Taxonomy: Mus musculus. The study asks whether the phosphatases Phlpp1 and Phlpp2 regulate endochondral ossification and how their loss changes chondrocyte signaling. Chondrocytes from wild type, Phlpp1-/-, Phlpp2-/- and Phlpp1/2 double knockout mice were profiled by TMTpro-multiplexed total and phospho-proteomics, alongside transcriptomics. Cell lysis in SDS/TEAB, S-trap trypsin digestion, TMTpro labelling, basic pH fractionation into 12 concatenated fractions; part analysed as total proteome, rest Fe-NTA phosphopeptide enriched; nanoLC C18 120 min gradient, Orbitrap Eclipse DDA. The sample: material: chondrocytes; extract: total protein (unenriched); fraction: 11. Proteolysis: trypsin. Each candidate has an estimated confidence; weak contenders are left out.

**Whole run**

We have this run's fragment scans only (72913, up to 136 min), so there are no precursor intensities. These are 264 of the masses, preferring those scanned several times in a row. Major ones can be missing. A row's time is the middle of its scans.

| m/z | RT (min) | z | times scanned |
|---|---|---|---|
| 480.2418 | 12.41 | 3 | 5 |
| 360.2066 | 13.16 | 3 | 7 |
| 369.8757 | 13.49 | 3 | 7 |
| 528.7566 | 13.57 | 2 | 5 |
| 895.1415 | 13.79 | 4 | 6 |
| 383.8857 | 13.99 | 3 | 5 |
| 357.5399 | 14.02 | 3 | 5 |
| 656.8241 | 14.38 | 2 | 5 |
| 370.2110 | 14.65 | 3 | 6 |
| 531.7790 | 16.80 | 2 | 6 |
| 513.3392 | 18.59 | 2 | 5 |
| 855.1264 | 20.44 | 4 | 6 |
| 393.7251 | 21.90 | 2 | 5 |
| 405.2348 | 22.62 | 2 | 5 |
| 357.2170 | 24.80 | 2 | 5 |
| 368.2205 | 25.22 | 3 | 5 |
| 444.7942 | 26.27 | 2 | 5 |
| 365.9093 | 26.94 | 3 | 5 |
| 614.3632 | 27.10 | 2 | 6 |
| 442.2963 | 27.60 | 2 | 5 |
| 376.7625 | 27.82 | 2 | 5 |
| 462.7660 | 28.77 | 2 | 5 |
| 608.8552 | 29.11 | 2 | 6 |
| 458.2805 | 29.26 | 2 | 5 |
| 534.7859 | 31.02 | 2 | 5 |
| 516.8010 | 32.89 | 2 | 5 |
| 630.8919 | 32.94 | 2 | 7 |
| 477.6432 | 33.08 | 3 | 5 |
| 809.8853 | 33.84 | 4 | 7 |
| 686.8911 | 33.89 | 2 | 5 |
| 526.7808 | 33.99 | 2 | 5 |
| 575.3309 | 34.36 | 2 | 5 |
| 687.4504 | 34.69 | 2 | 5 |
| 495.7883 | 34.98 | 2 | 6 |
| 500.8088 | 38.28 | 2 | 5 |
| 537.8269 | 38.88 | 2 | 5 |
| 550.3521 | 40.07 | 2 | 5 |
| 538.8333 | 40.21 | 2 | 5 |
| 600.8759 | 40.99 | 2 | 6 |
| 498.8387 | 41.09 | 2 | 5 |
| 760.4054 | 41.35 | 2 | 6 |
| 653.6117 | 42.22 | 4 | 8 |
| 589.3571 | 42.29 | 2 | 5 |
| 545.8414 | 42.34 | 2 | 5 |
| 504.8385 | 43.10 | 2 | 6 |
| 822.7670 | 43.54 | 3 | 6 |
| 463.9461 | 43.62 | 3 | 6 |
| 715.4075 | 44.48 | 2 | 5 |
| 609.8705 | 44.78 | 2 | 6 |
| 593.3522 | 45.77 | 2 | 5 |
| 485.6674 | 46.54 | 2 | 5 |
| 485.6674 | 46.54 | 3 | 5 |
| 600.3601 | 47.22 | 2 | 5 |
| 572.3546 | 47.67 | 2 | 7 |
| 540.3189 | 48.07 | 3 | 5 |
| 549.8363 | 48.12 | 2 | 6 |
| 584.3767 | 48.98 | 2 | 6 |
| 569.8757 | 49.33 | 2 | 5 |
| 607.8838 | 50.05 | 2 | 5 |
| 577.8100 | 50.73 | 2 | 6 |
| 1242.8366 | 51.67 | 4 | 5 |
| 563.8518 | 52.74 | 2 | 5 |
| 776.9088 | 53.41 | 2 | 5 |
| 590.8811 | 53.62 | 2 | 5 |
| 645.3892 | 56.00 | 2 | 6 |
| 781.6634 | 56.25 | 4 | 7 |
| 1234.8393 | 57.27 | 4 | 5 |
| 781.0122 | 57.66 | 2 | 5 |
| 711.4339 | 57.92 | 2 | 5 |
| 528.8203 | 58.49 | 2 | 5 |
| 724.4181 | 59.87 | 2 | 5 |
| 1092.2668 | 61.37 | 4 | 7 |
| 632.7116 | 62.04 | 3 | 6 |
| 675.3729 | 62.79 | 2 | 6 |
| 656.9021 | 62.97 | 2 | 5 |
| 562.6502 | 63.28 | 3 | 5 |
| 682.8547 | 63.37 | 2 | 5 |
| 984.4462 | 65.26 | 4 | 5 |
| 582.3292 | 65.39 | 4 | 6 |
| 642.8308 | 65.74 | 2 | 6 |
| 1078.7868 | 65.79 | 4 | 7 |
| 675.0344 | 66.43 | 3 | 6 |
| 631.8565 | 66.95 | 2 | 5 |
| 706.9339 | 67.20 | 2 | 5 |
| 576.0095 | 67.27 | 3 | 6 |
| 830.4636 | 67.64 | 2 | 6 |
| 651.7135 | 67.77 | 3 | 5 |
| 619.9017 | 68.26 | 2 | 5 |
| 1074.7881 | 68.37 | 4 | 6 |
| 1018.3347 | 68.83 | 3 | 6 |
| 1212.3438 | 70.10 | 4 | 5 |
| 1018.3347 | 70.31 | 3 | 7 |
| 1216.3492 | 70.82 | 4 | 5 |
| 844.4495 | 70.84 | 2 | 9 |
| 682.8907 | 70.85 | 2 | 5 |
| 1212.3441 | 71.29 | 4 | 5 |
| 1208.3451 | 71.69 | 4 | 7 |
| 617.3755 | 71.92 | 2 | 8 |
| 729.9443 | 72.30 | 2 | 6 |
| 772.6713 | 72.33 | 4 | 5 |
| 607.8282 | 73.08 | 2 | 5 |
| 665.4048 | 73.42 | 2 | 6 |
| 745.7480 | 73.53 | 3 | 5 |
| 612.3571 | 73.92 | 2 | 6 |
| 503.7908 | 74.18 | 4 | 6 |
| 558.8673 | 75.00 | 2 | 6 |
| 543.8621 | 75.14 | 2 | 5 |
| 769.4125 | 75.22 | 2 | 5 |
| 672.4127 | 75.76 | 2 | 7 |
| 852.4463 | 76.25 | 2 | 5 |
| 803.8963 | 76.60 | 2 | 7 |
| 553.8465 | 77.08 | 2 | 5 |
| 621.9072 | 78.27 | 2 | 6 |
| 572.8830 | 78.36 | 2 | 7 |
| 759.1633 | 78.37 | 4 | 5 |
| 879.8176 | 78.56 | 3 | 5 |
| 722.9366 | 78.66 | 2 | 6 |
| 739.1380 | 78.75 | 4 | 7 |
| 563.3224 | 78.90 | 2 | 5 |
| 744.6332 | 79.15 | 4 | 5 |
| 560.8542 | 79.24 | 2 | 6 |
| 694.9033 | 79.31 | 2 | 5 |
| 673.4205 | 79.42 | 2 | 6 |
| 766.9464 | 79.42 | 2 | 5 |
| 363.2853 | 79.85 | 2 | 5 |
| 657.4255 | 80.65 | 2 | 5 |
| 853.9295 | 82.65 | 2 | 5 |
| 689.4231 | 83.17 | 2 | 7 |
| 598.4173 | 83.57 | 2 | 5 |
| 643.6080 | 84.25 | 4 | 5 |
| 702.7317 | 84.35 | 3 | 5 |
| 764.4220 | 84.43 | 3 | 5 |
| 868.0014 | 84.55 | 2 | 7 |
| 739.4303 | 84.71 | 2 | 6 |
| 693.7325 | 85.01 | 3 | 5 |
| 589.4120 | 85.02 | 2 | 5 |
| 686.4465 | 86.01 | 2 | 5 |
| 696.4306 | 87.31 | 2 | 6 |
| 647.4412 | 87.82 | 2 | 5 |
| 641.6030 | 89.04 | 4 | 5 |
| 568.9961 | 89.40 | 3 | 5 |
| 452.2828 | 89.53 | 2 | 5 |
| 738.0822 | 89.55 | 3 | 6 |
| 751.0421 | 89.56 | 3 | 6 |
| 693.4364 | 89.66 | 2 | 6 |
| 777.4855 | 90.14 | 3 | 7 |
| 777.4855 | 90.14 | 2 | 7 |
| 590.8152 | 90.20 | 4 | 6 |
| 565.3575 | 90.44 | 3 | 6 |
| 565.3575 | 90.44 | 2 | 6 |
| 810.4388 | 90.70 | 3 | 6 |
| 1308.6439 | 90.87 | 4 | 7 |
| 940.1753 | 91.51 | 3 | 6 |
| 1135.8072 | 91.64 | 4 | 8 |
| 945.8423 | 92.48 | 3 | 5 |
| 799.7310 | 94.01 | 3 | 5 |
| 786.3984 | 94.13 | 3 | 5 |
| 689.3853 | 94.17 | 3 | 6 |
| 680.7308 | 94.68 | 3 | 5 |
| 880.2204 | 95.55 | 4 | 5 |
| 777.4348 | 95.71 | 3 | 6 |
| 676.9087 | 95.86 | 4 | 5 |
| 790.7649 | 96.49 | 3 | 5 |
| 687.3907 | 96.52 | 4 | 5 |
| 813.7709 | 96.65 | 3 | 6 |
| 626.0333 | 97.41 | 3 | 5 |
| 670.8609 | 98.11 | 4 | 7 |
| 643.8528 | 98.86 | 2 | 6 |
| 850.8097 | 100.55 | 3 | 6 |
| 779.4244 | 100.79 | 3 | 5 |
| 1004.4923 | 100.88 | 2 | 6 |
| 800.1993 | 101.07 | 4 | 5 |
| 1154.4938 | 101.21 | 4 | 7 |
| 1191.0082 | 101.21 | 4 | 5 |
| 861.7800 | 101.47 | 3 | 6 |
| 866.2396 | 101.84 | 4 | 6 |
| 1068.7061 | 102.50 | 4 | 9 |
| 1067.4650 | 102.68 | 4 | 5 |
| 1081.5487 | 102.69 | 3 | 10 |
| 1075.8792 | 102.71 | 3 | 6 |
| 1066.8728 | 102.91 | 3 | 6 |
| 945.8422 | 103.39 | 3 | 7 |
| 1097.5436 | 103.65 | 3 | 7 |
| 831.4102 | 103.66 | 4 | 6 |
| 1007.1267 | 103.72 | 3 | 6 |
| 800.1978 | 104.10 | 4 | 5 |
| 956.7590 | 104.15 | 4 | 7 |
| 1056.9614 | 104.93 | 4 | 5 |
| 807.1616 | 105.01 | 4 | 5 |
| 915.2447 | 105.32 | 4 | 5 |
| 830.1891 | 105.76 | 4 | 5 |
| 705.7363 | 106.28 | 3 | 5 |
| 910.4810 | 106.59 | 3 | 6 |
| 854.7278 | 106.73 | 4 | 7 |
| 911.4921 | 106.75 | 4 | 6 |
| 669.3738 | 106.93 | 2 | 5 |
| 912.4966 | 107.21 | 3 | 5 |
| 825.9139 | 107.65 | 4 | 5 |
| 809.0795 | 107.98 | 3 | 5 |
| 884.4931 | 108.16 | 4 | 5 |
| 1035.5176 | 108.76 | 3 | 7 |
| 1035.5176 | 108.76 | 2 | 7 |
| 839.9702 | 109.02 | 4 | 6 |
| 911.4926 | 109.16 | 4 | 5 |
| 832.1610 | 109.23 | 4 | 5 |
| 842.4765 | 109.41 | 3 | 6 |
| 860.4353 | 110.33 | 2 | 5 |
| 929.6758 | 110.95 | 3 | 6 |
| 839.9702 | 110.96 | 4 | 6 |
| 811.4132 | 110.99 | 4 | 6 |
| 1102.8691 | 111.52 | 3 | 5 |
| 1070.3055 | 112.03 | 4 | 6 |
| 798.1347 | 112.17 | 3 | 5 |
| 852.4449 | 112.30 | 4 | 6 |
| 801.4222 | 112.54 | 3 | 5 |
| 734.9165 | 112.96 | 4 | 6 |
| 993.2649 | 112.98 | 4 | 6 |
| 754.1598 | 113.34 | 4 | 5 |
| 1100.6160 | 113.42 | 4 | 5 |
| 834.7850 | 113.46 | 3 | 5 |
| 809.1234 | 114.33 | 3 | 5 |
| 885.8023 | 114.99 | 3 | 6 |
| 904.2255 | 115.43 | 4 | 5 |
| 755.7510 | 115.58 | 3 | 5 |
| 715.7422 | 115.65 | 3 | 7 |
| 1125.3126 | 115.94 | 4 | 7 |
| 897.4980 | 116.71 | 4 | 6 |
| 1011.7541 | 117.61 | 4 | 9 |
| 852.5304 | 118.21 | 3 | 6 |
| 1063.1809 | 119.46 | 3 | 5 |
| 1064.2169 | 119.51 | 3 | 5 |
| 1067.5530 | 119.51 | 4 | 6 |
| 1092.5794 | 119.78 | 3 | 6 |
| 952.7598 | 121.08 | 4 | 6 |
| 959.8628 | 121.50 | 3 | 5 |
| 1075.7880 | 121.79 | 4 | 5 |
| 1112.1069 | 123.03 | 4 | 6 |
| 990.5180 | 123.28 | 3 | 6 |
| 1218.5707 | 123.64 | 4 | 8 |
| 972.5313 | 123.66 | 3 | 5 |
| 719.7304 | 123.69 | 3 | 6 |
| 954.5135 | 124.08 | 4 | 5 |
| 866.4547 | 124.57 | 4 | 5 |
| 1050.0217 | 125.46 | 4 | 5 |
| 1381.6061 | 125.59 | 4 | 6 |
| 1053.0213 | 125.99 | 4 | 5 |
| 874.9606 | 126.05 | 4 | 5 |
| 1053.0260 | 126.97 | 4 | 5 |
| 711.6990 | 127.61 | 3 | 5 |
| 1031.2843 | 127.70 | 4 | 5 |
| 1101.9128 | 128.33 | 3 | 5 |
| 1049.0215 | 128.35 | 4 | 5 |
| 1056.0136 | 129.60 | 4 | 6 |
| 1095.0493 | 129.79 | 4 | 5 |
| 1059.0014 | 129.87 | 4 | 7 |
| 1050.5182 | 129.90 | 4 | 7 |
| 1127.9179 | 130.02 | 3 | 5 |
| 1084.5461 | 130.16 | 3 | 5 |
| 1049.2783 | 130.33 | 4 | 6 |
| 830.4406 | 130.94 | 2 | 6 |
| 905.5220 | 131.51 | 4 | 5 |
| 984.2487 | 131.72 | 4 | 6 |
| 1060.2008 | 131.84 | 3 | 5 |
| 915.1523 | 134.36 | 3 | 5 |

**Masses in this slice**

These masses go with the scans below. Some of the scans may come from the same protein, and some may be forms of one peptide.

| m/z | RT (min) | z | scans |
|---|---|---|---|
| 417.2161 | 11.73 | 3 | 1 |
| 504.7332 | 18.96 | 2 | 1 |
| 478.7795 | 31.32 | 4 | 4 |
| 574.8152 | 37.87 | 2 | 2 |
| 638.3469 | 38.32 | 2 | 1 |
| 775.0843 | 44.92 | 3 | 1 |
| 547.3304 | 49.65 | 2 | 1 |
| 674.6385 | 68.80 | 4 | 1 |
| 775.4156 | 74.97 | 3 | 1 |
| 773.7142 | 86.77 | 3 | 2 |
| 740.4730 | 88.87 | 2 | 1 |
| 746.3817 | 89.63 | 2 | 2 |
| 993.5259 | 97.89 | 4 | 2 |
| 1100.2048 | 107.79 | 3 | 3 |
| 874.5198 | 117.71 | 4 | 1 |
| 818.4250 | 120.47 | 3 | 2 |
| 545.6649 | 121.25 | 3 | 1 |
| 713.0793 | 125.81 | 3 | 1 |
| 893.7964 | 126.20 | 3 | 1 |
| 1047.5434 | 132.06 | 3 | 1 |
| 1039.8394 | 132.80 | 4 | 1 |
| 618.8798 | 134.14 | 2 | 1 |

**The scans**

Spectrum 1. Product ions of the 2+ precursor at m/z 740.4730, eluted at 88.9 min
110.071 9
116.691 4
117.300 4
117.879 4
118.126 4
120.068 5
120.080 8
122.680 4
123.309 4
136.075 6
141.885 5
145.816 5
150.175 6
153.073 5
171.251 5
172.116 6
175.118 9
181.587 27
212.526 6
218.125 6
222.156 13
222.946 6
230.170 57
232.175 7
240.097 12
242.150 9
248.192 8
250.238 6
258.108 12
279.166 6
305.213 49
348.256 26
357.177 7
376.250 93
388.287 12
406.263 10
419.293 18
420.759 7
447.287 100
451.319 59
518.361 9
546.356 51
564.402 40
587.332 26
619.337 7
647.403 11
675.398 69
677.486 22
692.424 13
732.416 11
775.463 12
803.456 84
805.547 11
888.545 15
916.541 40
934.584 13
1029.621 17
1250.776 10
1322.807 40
Peak assignments:
447.287  b2
376.250  b1
803.456  b5
675.398  b4
451.319  y1
546.356  b3
305.213  cleaved tag
916.541  b6
564.402  y2
348.256  a1
677.486  y3
419.293  a2
1029.621  b7
888.545  a6
934.584  y5
240.097  EQ-H2O internal
775.463  a5
258.108  EQ internal
647.403  a4
805.547  y4
518.361  a3
242.150  QL internal
357.177  VEQ internal
Candidate: [TMTpro]-AAVEQLLK[TMTpro] 99%
From: Symplekin (Sympk, Q80X82)

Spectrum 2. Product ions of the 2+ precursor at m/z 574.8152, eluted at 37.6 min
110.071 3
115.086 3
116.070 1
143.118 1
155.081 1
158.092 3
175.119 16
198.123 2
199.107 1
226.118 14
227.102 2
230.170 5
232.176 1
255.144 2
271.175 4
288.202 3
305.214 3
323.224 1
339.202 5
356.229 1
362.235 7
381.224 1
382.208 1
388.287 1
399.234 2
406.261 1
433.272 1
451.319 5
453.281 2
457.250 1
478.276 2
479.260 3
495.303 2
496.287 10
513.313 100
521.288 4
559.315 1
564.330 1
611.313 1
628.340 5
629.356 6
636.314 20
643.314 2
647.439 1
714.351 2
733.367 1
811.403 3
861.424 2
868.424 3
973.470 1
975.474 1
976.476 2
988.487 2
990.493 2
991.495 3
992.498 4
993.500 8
Peak assignments:
513.313  y4
636.314  b3
175.119  y1
226.118  PQ internal
496.287  y4-NH3
339.202  PQL internal
628.340  y5
521.288  b2
271.175  y2-NH3
158.092  y1-NH3
288.202  y2
305.214  cleaved tag
198.123  PQ-CO internal
861.424  b5
495.303  y4-H2O
399.234  y3-NH3
406.261  b1
611.313  y5-NH3
733.367  b4
Candidate: [TMTpro]-TDDPQLR 50%; or [TMTpro]-TDDPQIR 50%
From: Formylglycine-generating enzyme (Sumf1, Q8R0F3) (or a close relative)

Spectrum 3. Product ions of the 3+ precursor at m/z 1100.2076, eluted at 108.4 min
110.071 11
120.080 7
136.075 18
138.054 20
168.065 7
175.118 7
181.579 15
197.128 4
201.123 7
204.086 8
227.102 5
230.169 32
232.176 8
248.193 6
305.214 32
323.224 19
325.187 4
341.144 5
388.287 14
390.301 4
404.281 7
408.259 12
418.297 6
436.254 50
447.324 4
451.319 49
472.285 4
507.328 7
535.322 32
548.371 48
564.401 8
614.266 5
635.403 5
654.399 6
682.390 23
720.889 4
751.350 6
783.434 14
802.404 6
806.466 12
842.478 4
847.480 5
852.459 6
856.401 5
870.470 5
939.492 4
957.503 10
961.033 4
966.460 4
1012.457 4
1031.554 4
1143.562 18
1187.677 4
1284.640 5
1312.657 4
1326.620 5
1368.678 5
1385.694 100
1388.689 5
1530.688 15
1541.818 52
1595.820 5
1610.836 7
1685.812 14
Peak assignments: none
Candidate: not identified

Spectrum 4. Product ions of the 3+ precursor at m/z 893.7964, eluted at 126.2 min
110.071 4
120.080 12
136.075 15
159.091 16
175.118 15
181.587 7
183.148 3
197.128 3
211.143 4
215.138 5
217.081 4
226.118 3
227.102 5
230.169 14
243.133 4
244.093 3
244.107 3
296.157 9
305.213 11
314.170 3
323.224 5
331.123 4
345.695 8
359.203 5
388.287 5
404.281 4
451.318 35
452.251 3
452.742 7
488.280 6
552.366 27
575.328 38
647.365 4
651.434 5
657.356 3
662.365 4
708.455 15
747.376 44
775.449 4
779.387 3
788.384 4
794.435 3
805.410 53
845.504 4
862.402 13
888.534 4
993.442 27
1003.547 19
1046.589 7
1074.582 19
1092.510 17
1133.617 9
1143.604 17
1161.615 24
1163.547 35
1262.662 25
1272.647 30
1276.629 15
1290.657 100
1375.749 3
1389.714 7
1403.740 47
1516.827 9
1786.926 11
Peak assignments:
1290.657  b9
805.410  b4
1403.740  b10
747.376  y6
575.328  y4
1163.547  y10
1272.647  b9-H2O
993.442  y8
1262.662  a9
1161.615  b8
1074.582  b7
1003.547  b6
1092.510  y9
1143.604  b8-H2O
159.091  imm W
1276.629  y11
175.118  y1
862.402  y7
305.213  cleaved tag
1516.827  b11
1133.617  a8
345.695  b3++
452.742  b5++
1046.589  a7
1389.714  y12
215.138  TL internal
243.133  EL internal
217.081  SE internal
788.384  b4-NH3
1375.749  a10
794.435  b12++
314.170  DVV internal
197.128  TL-H2O internal
Candidate: [TMTpro]-RNDDVVASELLAVMDGDWTLR 99%
From: Prostaglandin F2 receptor negative regulator (Ptgfrn, Q9WV91)

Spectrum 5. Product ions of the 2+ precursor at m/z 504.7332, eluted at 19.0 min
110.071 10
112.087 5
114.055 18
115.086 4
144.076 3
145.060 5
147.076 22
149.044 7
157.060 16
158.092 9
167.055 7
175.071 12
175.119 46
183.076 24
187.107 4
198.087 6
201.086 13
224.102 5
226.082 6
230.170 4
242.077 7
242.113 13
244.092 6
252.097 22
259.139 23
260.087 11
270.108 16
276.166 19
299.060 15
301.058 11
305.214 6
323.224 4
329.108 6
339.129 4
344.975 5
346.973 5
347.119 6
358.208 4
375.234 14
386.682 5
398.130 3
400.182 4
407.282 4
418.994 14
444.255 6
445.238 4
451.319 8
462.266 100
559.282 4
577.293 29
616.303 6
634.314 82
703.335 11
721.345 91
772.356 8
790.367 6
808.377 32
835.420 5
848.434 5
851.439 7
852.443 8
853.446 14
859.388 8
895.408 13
Peak assignments:
462.266  y4
721.345  y7
634.314  y6
175.119  y1
808.377  y8
577.293  y5
183.076  b2-H2O
259.139  y2-NH3
147.076  SS-CO internal
276.166  y2
114.055  b1
270.108  b3-H2O
157.060  SS-H2O internal
375.234  y3
895.408  y9
201.086  b2
175.071  SS internal
260.087  SGD internal
703.335  y7-H2O
158.092  y1-NH3
242.077  SGD-H2O internal
790.367  y8-H2O
347.119  SSGD internal
444.255  y4-H2O
616.303  y6-H2O
145.060  SG internal
112.087  imm R-NH3
559.282  y5-H2O
358.208  y3-NH3
445.238  y4-NH3
187.107  SV internal
Candidate: [Acetyl]-ASSSGDSVTR 99%
From: Symplekin (Sympk, Q80X82)

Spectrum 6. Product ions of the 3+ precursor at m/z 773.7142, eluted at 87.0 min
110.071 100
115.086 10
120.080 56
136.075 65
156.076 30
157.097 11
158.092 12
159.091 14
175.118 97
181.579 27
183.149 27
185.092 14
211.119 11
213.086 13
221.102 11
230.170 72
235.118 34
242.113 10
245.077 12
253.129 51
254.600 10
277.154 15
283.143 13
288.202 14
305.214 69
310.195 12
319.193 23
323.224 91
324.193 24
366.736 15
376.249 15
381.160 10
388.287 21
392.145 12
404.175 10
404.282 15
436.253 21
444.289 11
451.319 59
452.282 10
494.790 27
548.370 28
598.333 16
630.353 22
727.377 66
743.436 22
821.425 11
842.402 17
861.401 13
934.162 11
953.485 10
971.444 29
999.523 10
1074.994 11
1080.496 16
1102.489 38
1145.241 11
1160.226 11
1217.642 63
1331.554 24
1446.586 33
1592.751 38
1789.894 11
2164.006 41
Peak assignments:
175.118  y1
305.214  cleaved tag
727.377  y5
136.075  imm Y
1217.642  b8
120.080  imm F
1102.489  y8
1592.751  b11
1446.586  y11
971.444  y7
494.790  b6++
324.193  b3++
1331.554  y10
630.353  b3-NH3
743.436  b4-NH3
842.402  y6
598.333  y4
288.202  y2
861.401  b12++
158.092  y1-NH3
392.145  DEF internal
Candidate: [TMTpro]-RGEIIDNDMEDEFYLR 99%
From: Beta-catenin-like protein 1 (Ctnnbl1, Q9CWL8)

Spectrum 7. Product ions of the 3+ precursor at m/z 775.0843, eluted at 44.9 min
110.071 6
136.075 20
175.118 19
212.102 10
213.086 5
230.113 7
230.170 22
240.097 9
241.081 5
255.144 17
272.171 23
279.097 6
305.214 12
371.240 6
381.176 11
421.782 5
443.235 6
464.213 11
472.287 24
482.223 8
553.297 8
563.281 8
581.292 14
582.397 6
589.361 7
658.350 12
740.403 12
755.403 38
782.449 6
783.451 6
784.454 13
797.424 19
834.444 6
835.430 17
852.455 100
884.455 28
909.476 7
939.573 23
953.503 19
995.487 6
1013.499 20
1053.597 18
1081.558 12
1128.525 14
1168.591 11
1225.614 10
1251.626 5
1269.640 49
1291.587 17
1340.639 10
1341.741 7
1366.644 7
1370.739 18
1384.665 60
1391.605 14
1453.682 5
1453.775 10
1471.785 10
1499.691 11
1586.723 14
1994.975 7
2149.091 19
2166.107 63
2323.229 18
Peak assignments:
852.455  y8
1384.665  y13
1269.640  y12
755.403  y7
472.287  y4
939.573  b3
272.171  y2
175.118  y1
953.503  y9
2323.229  prec
1370.739  b7
835.430  y8-NH3
255.144  y2-NH3
1586.723  y15
581.292  PPGETV internal
658.350  y6
305.214  cleaved tag
1081.558  y10
381.176  PPGE internal
1168.591  y11
1499.691  y14
1471.785  b8
1453.775  b8-H2O
212.102  QT-H2O internal
482.223  PPGET internal
1366.644  y13-H2O
230.113  QT internal
834.444  y8-H2O
371.240  y3
1251.626  y12-H2O
Candidate: [TMTpro]-K[TMTpro]SN[Deamidated]DTSQTPPGETVPR 99%
From: Calpastatin (Cast, P51125)

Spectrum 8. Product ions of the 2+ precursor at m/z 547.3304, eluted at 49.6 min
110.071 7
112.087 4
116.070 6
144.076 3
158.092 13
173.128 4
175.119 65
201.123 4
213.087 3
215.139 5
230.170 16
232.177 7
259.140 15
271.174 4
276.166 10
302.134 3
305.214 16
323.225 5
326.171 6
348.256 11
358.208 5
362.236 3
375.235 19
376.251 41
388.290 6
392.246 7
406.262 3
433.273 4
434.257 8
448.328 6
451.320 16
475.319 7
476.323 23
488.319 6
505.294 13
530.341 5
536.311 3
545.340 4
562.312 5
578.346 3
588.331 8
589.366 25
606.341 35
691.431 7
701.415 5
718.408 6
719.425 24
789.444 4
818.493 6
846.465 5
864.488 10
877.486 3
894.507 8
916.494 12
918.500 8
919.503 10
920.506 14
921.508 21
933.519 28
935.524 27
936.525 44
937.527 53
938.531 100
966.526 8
Peak assignments:
175.119  y1
376.251  b1
606.341  b3
589.366  y5
719.425  b4
375.235  y3
305.214  cleaved tag
259.140  y2-NH3
158.092  y1-NH3
505.294  b2
348.256  a1
276.166  y2
588.331  b3-H2O
691.431  a4
718.408  y6
818.493  b5
488.319  y4
358.208  y3-NH3
701.415  b4-H2O
112.087  imm R-NH3
578.346  a3
Candidate: [TMTpro]-AETLVTR 99%
From: Symplekin (Sympk, Q80X82) (or a close relative)

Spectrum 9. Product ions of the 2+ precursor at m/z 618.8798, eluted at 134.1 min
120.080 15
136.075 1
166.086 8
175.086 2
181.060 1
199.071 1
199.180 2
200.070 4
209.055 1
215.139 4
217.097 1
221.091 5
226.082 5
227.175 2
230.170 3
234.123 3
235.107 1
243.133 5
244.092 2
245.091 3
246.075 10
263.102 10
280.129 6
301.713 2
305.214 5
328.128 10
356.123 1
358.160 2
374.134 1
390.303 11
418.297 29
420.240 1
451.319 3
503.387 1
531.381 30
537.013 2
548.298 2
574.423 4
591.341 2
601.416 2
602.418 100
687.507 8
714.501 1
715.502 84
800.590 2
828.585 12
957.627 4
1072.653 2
Peak assignments:
602.418  b3
715.502  b4
531.381  b2
418.297  b1
120.080  imm F
828.585  b5
390.303  a1
263.102  y2-NH3
166.086  y1
687.507  a4
280.129  y2
305.214  cleaved tag
243.133  LE internal
226.082  EN-H2O internal
957.627  b6
574.423  a3
215.139  LE-CO internal
244.092  EN internal
199.180  LL-CO internal
227.175  LL internal
800.590  a5
503.387  a2
Candidate: [TMTpro]-ILALLENF 99%
From: Beta-catenin-like protein 1 (Ctnnbl1, Q9CWL8)

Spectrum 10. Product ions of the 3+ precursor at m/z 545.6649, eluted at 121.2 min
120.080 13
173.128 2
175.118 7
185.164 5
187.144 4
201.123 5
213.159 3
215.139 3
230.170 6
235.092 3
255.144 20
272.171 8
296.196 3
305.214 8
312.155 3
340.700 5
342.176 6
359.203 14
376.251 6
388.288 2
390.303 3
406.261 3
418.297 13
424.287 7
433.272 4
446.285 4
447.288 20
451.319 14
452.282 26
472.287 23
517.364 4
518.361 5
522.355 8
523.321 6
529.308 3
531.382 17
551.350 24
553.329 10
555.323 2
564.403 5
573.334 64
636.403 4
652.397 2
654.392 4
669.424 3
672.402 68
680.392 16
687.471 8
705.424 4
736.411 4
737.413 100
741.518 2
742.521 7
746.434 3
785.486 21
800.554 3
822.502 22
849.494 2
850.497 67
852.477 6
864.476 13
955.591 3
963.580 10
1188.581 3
Peak assignments:
737.413  b4
672.402  y6
850.497  b5
573.334  y5
452.282  b1
551.350  b2
472.287  y4
822.502  a5
785.486  y7
255.144  y2-NH3
680.392  b3
359.203  y3
120.080  imm F
963.580  b6
272.171  y2
305.214  cleaved tag
424.287  a1
175.118  y1
342.176  y3-NH3
185.164  IV-CO internal
201.123  VT internal
654.392  y6-H2O
187.144  TL-CO internal
955.591  y9
213.159  IV internal
215.139  TL internal
652.397  a3
173.128  VT-CO internal
555.323  y5-H2O
Candidate: [TMTpro]-FVEGLIVTLSPR 99%
From: Symplekin (Sympk, Q80X82)

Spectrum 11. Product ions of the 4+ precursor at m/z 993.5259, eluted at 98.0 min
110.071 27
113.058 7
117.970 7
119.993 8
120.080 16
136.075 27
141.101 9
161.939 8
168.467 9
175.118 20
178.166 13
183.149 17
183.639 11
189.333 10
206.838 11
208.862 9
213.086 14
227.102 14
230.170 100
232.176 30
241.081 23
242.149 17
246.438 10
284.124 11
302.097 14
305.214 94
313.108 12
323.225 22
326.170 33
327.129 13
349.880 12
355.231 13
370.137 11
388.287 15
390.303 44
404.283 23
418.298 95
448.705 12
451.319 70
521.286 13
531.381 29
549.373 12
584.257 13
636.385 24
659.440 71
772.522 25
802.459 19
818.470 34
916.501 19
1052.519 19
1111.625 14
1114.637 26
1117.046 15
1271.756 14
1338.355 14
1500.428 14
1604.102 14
Peak assignments:
418.298  b1
305.214  cleaved tag
659.440  b3
451.319  y1
390.303  a1
326.170  PLD internal
531.381  b2
772.522  b4
636.385  b8++
1271.756  b8
302.097  DGE internal
355.231  LQI internal
Candidate: [TMTpro]-LLQIIDRDGEEEEEEEEPLDESSVK[TMTpro]K[TMTpro] 60%
From: Beta-catenin-like protein 1 (Ctnnbl1, Q9CWL8), if the peptide is right

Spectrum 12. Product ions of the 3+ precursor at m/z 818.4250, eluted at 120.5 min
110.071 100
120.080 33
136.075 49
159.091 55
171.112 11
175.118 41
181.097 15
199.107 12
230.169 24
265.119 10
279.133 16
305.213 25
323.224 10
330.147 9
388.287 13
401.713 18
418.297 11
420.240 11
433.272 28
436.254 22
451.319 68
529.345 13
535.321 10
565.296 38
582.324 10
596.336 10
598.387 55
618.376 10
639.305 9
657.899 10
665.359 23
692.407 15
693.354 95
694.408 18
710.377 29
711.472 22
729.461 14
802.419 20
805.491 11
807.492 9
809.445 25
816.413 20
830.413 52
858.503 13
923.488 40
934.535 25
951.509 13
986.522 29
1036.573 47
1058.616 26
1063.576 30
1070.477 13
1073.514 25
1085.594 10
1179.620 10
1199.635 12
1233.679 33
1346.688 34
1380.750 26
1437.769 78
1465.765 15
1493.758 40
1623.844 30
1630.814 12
Peak assignments:
110.071  imm H
693.354  b3
1437.769  y13
159.091  imm W
830.413  b4
136.075  imm Y
175.118  y1
565.296  b2
1233.679  y11
120.080  imm F
1623.844  y14
1063.576  y9
710.377  y13-H2O++
1380.750  y12
1073.514  b6
305.213  cleaved tag
934.535  y8
665.359  a3
436.254  b1
802.419  a4
692.407  y6
529.345  y5
805.491  y7
171.112  GL internal
639.305  b8++
Candidate: [TMTpro]-MEQHWGFGLEELYGLALR 99%
From: Golgi resident protein GCP60 (Acbd3, Q8BMP6)

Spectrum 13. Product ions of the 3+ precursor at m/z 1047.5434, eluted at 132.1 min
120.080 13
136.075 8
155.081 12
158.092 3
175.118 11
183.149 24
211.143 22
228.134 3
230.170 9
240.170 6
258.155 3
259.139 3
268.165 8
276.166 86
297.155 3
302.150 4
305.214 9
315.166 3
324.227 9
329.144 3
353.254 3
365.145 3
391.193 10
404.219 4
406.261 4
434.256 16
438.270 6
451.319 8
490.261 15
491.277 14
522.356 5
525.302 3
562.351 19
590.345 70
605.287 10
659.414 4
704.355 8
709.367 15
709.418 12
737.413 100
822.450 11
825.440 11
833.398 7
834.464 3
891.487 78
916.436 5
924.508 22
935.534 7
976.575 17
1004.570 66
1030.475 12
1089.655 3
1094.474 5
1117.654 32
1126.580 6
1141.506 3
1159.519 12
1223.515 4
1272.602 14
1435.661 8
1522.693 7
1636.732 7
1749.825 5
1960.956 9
Peak assignments:
737.413  b4
276.166  y2
891.487  b6
590.345  b3
1004.570  b7
1117.654  b8
183.149  IP-CO internal
211.143  IP internal
562.351  a3
976.575  a7
434.256  b1
490.261  y4
1272.602  y11-CH4SO
491.277  b2
120.080  imm F
1159.519  y10-CH4SO
1030.475  y9-CH4SO
709.418  a4
155.081  PG internal
175.118  y1
391.193  y3
605.287  y5
305.214  cleaved tag
324.227  LIP internal
704.355  y6
1435.661  y12-CH4SO
268.165  PGL internal
136.075  imm Y
1522.693  y13-CH4SO
833.398  y7
1636.732  y14-CH4SO
438.270  PILN internal
1749.825  y15-CH4SO
1094.474  y9
916.436  y8-CH4SO
302.150  FPG internal
406.261  a1
1223.515  y10
259.139  y2-NH3
1089.655  a8
297.155  LNS-H2O internal
525.302  PILNS internal
834.464  b5
158.092  y1-NH3
258.155  y2-H2O
228.134  LN internal
315.166  LNS internal
365.145  NSY internal
Candidate: [TMTpro]-EGVFPGLIPILNSYLENM[Oxidation]EVDVDTR 99%
From: Glutamate--cysteine ligase catalytic subunit (Gclc, P97494)

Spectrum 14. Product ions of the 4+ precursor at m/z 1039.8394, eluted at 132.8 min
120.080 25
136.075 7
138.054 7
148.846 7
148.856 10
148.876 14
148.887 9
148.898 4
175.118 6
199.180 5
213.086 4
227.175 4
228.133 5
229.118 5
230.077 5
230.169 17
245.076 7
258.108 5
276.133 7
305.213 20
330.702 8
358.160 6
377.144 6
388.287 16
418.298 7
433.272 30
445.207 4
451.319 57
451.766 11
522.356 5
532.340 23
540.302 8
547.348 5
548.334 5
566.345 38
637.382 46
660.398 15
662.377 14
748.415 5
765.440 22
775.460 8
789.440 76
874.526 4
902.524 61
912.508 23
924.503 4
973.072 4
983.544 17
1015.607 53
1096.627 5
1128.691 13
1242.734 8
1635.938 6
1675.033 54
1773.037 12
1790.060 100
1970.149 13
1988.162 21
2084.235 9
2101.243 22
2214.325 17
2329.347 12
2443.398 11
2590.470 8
Peak assignments:
1790.060  b10
789.440  b4
902.524  b5
451.319  y1
1675.033  b9
1015.607  b6
637.382  y3
566.345  y2
433.272  b1
120.080  imm F
912.508  y5
532.340  b2
2101.243  b13
765.440  y4
1988.162  b12
305.213  cleaved tag
2214.325  b14
983.544  y6
660.398  b3
662.377  NK[TMTpro]D internal
1970.149  b12-H2O
1128.691  b7
2329.347  b15
1773.037  b10-NH3
2443.398  b16
2084.235  b13-NH3
2590.470  b17
775.460  INK[TMTpro]D internal
1242.734  b8
540.302  y7-NH3++
276.133  FQ internal
245.076  DE internal
358.160  LDE internal
377.144  DNF internal
748.415  y4-NH3
230.077  DN internal
258.108  QE internal
229.118  LD internal
228.133  VQ internal
548.334  y2-H2O
547.348  NK[TMTpro] internal
199.180  LI-CO internal
1096.627  y7
213.086  DP internal
227.175  LI internal
874.526  a5
Candidate: [TMTpro]-QVQELIINK[TMTpro]DPTLLDNFLDEIIAFQADK[TMTpro] 99%
From: Symplekin (Sympk, Q80X82)

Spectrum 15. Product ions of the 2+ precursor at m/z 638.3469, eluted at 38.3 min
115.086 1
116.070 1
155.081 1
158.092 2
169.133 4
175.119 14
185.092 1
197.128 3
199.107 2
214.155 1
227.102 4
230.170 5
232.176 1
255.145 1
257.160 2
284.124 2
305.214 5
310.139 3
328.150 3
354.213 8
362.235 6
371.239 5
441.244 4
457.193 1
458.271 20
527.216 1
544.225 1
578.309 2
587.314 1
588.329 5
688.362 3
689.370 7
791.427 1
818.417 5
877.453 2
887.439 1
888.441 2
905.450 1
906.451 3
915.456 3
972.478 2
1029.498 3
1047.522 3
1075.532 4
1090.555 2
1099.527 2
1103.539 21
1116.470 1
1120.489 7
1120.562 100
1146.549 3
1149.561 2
Peak assignments:
458.271  y4
175.119  y1
354.213  y3-NH3
362.235  b1
371.239  y3
588.329  b3
818.417  b5
305.214  cleaved tag
441.244  y4-NH3
688.362  y6
310.139  PET-H2O internal
328.150  PET internal
158.092  y1-NH3
257.160  y2-NH3
877.453  a6
544.225  PETES internal
905.450  b6
587.314  y5
457.193  PETE internal
887.439  b6-H2O
Candidate: [TMTpro]-GPETESPVR 99%
From: Peptidyl-prolyl cis-trans isomerase FKBP11 (Fkbp11, Q9D1M7)

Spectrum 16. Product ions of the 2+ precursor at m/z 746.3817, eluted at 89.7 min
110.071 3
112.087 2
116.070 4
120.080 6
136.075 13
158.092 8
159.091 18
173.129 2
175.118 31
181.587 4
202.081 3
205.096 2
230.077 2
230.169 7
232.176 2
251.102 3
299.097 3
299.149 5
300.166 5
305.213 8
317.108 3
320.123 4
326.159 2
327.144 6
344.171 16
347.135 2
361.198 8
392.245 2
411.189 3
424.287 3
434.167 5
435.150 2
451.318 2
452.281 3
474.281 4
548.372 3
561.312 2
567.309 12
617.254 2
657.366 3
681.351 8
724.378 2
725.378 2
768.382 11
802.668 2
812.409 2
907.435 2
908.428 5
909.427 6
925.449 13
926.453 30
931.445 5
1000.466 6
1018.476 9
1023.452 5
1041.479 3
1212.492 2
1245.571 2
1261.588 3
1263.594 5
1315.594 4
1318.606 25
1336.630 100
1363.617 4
Peak assignments:
175.118  y1
159.091  imm W
344.171  y2-NH3
925.449  y7
136.075  imm Y
567.309  b2
768.382  b4
1018.476  b6
681.351  b3
305.213  cleaved tag
158.092  y1-NH3
361.198  y2
1000.466  b6-H2O
120.080  imm F
931.445  b5
1023.452  y8-NH3
908.428  y7-NH3
474.281  y3
251.102  SY internal
452.281  b1
424.287  a1
202.081  NS internal
299.097  DNS-H2O internal
317.108  DNS internal
230.077  DN internal
561.312  y4
907.435  y7-H2O
112.087  imm R-NH3
724.378  y5
Candidate: [TMTpro]-FDNSYSLWR 99%
From: Golgi resident protein GCP60 (Acbd3, Q8BMP6)

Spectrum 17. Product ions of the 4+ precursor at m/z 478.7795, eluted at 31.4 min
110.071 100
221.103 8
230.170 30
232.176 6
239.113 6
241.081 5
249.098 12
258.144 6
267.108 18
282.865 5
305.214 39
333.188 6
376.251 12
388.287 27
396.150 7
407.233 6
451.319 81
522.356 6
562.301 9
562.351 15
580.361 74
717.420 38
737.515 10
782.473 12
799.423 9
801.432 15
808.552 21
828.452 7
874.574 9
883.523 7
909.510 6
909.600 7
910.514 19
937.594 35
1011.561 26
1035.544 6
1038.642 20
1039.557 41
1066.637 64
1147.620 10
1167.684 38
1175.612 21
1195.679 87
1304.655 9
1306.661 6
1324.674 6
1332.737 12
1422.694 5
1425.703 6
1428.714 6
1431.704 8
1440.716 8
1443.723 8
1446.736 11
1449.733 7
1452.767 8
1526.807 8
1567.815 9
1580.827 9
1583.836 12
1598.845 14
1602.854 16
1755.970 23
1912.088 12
Peak assignments:
110.071  imm H
1195.679  b5
451.319  y1
580.361  y2
1066.637  b4
305.214  cleaved tag
1167.684  a5
717.420  y3
937.594  b3
808.552  b2
1038.642  a4
267.108  EH internal
562.351  y2-H2O
376.251  b1
249.098  EH-H2O internal
1332.737  b6
1912.088  prec
828.452  y4-H2O
909.600  a3
396.150  EEH internal
239.113  EH-CO internal
Candidate: [TMTpro]-AK[TMTpro]EEEHEK[TMTpro] 99%
From: Calpastatin (Cast, P51125)

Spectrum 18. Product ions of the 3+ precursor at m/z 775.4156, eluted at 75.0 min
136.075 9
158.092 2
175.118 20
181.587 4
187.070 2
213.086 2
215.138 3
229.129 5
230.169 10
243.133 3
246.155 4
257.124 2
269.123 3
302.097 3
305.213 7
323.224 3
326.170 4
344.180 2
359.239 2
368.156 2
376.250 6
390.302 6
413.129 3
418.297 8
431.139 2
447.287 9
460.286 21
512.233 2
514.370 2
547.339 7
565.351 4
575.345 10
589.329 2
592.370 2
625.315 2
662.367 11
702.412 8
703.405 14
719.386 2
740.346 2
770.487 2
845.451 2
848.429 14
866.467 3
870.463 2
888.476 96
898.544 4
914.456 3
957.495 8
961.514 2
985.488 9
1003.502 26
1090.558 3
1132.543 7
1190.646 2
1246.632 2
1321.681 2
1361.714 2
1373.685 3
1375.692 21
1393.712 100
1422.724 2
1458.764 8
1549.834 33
Peak assignments:
175.118  y1
703.405  b4
575.345  b3
447.287  b2
136.075  imm Y
1458.764  y12
305.213  cleaved tag
376.250  b1
898.544  y7
866.467  b5
269.123  PGN internal
1190.646  y9
158.092  y1-NH3
514.370  y4
1361.714  y11
770.487  y6
Candidate: [TMTpro]-AAQQYPGNYEQQQILIR 99%
From: Golgi resident protein GCP60 (Acbd3, Q8BMP6)

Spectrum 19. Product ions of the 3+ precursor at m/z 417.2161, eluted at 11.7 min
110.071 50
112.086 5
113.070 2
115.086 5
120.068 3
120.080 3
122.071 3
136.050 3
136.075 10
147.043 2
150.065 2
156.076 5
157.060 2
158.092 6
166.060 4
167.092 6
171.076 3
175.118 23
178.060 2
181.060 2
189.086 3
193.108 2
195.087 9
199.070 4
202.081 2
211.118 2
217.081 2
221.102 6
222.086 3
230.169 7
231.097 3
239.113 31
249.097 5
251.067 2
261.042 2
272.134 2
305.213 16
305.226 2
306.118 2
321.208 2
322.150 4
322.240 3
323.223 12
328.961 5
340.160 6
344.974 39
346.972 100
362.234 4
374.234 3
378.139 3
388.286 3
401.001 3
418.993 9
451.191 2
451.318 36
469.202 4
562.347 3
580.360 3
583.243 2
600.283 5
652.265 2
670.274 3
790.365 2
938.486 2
Peak assignments:
110.071  imm H
451.318  y1
239.113  b2
305.213  cleaved tag
340.160  b3
221.102  b2-H2O
322.150  b3-H2O
469.202  b4
670.274  b6
562.347  y2-H2O
580.360  y2
583.243  b5
451.191  b4-H2O
652.265  b6-H2O
211.118  a2
Candidate: THTENSEK[TMTpro] 99%
From: Golgi resident protein GCP60 (Acbd3, Q8BMP6)

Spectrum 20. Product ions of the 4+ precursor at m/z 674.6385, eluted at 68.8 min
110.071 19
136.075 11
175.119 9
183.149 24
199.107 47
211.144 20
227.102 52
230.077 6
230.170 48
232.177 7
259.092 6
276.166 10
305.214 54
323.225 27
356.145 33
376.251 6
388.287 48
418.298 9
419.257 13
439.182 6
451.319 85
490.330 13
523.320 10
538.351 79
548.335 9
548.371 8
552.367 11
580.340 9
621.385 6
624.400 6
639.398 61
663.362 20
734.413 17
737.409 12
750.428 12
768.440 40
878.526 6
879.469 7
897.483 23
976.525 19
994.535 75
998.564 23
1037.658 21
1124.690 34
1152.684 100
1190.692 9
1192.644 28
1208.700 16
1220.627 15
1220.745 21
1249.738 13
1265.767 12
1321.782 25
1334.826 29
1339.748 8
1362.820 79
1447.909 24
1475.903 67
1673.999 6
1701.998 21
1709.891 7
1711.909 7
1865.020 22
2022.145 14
Peak assignments:
1152.684  b5
451.319  y1
1362.820  b7
538.351  y2
994.535  y6
1475.903  b8
639.398  y3
305.214  cleaved tag
227.102  PE internal
199.107  PE-CO internal
768.440  y4
1124.690  a5
356.145  EPE internal
1334.826  a7
1447.909  a8
183.149  PL-CO internal
897.483  y5
1037.658  K[TMTpro]DGK[TMTpro] internal
1701.998  b10
211.144  PL internal
663.362  b3
976.525  y6-H2O
1220.627  y8
1249.738  b6
490.330  GK[TMTpro] internal
750.428  y4-H2O
548.335  b2
879.469  y5-H2O
1673.999  a10
259.092  EE internal
621.385  y3-H2O
Candidate: DK[TMTpro]DGK[TMTpro]PLLPEPEETSK[TMTpro] 99%
From: Calpastatin (Cast, P51125)

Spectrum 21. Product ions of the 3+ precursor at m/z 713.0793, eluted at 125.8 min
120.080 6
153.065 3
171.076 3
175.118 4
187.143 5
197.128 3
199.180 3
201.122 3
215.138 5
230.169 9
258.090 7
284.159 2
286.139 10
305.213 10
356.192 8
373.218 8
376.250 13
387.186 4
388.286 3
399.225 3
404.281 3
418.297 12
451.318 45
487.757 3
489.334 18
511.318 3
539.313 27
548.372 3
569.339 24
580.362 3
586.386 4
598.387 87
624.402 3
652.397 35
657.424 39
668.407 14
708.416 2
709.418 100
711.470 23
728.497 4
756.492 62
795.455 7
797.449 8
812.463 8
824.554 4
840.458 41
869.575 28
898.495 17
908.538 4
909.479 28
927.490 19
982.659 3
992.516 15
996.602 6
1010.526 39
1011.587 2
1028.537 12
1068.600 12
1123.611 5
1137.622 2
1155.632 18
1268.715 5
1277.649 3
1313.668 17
Peak assignments:
709.418  b4
598.387  y2
451.318  y1
840.458  b5
1010.526  b7-H2O
652.397  b3
909.479  b6-H2O
539.313  b2
711.470  y3
927.490  b6
1313.668  b10
376.250  b1
1028.537  b7
286.139  LGD internal
305.213  cleaved tag
812.463  a5
120.080  imm F
996.602  y6
215.138  TL internal
1123.611  b8-H2O
187.143  TL-CO internal
824.554  y4
387.186  TLGD internal
399.225  LGDL internal
624.402  a3
197.128  TL-H2O internal
511.318  a2
Candidate: [TMTpro]-AYLGMSTLGDLIFK[TMTpro] 99%
From: Symplekin (Sympk, Q80X82)
Likely also present: [TMTpro]-LAPAVLLSGLTEVPVPTR, 3+, precursor 713.10. Ions: y1 175.118, y3 373.218, b2 489.334, y5 569.339, b3 586.386, b4 657.424, y6 668.407, b5 756.492, y7 797.449, b6 869.575, y8 898.495, b7 982.659, y9 1011.587, y10 1068.600, y11 1155.632, y12 1268.715

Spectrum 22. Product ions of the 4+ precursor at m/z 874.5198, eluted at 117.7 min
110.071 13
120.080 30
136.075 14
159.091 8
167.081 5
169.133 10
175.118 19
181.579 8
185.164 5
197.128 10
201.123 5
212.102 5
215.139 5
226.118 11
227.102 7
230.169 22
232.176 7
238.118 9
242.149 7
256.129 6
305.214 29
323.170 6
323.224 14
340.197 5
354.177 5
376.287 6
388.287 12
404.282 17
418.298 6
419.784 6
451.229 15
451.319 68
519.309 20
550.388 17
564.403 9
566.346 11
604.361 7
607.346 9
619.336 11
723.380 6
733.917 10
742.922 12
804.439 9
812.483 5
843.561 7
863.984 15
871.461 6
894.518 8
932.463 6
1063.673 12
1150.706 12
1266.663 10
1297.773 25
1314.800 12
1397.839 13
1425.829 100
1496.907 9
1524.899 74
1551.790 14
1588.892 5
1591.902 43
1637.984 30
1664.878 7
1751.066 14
Peak assignments:
1425.829  b7
1524.899  b8
451.319  y1
120.080  imm F
1637.984  b9
305.214  cleaved tag
1297.773  b6
863.984  y13-H2O++
451.229  PPQQ internal
1751.066  b10
1397.839  a7
1063.673  b4
1150.706  b5
566.346  y2
226.118  PQ internal
1496.907  a8
242.149  LQ internal
419.784  b2++
323.170  PPQ internal
354.177  PQQ internal
812.483  y4
Candidate: [TMTpro]-TK[TMTpro]PQSFQVILQLPPQQLGAVFDK[TMTpro] 99%
From: Symplekin (Sympk, Q80X82)

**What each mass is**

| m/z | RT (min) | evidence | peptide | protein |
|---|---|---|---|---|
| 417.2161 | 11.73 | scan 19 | THTENSEK[TMTpro] | Acbd3 |
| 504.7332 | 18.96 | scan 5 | [Acetyl]-ASSSGDSVTR | Sympk |
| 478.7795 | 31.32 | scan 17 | [TMTpro]-AK[TMTpro]EEEHEK[TMTpro] | Cast |
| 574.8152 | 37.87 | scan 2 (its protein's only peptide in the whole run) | [TMTpro]-TDDPQLR (I or L uncertain) | Sumf1 (or a close relative) (rests on one peptide) |
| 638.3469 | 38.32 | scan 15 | [TMTpro]-GPETESPVR | Fkbp11 |
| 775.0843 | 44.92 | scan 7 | [TMTpro]-K[TMTpro]SN[Deamidated]DTSQTPPGETVPR | Cast |
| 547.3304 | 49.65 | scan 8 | [TMTpro]-AETLVTR | Sympk (or a close relative) |
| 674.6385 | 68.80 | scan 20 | DK[TMTpro]DGK[TMTpro]PLLPEPEETSK[TMTpro] | Cast |
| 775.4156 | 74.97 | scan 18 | [TMTpro]-AAQQYPGNYEQQQILIR | Acbd3 |
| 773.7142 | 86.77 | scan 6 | [TMTpro]-RGEIIDNDMEDEFYLR | Ctnnbl1 |
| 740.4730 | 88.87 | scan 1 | [TMTpro]-AAVEQLLK[TMTpro] | Sympk |
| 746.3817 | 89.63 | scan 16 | [TMTpro]-FDNSYSLWR | Acbd3 |
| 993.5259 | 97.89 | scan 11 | [TMTpro]-LLQIIDRDGEEEEEEEEPLDESSVK[TMTpro]K[TMTpro] (uncertain) | Ctnnbl1, if the peptide is right |
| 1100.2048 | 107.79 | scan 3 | unknown | - |
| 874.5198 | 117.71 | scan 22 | [TMTpro]-TK[TMTpro]PQSFQVILQLPPQQLGAVFDK[TMTpro] | Sympk |
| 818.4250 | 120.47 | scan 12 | [TMTpro]-MEQHWGFGLEELYGLALR | Acbd3 |
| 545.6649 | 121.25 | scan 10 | [TMTpro]-FVEGLIVTLSPR | Sympk |
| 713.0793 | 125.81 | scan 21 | [TMTpro]-AYLGMSTLGDLIFK[TMTpro] | Sympk |
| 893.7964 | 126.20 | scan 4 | [TMTpro]-RNDDVVASELLAVMDGDWTLR | Ptgfrn |
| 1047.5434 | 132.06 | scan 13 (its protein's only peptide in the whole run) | [TMTpro]-EGVFPGLIPILNSYLENM[Oxidation]EVDVDTR | Gclc (rests on one peptide) |
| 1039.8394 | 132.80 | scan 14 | [TMTpro]-QVQELIINK[TMTpro]DPTLLDNFLDEIIAFQADK[TMTpro] | Sympk |
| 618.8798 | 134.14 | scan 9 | [TMTpro]-ILALLENF | Ctnnbl1 |

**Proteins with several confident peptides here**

- Scans 1, 5, 8, 10, 14, 21 and 22: 7 peptides of Symplekin (Sympk, Q80X82). These scans cover residues 2-11, 57-84, 186-197, 234-241, 692-705, 852-858 and 1045-1067 of its 1288 residues. 1 of the peptides could also come from a close relative.
- Scans 6 and 9: 2 peptides of Beta-catenin-like protein 1 (Ctnnbl1, Q9CWL8). These scans cover residues 469-484 and 556-563 of its 563 residues. Scan 11 may belong here too.
- Scans 7, 17 and 20: 3 peptides of Calpastatin (Cast, P51125). These scans cover residues 426-441, 472-487 and 540-547 of its 788 residues.
- Scans 12, 16, 18 and 19: 4 peptides of Golgi resident protein GCP60 (Acbd3, Q8BMP6). These scans cover residues 72-89, 259-275, 337-344 and 505-513 of its 525 residues.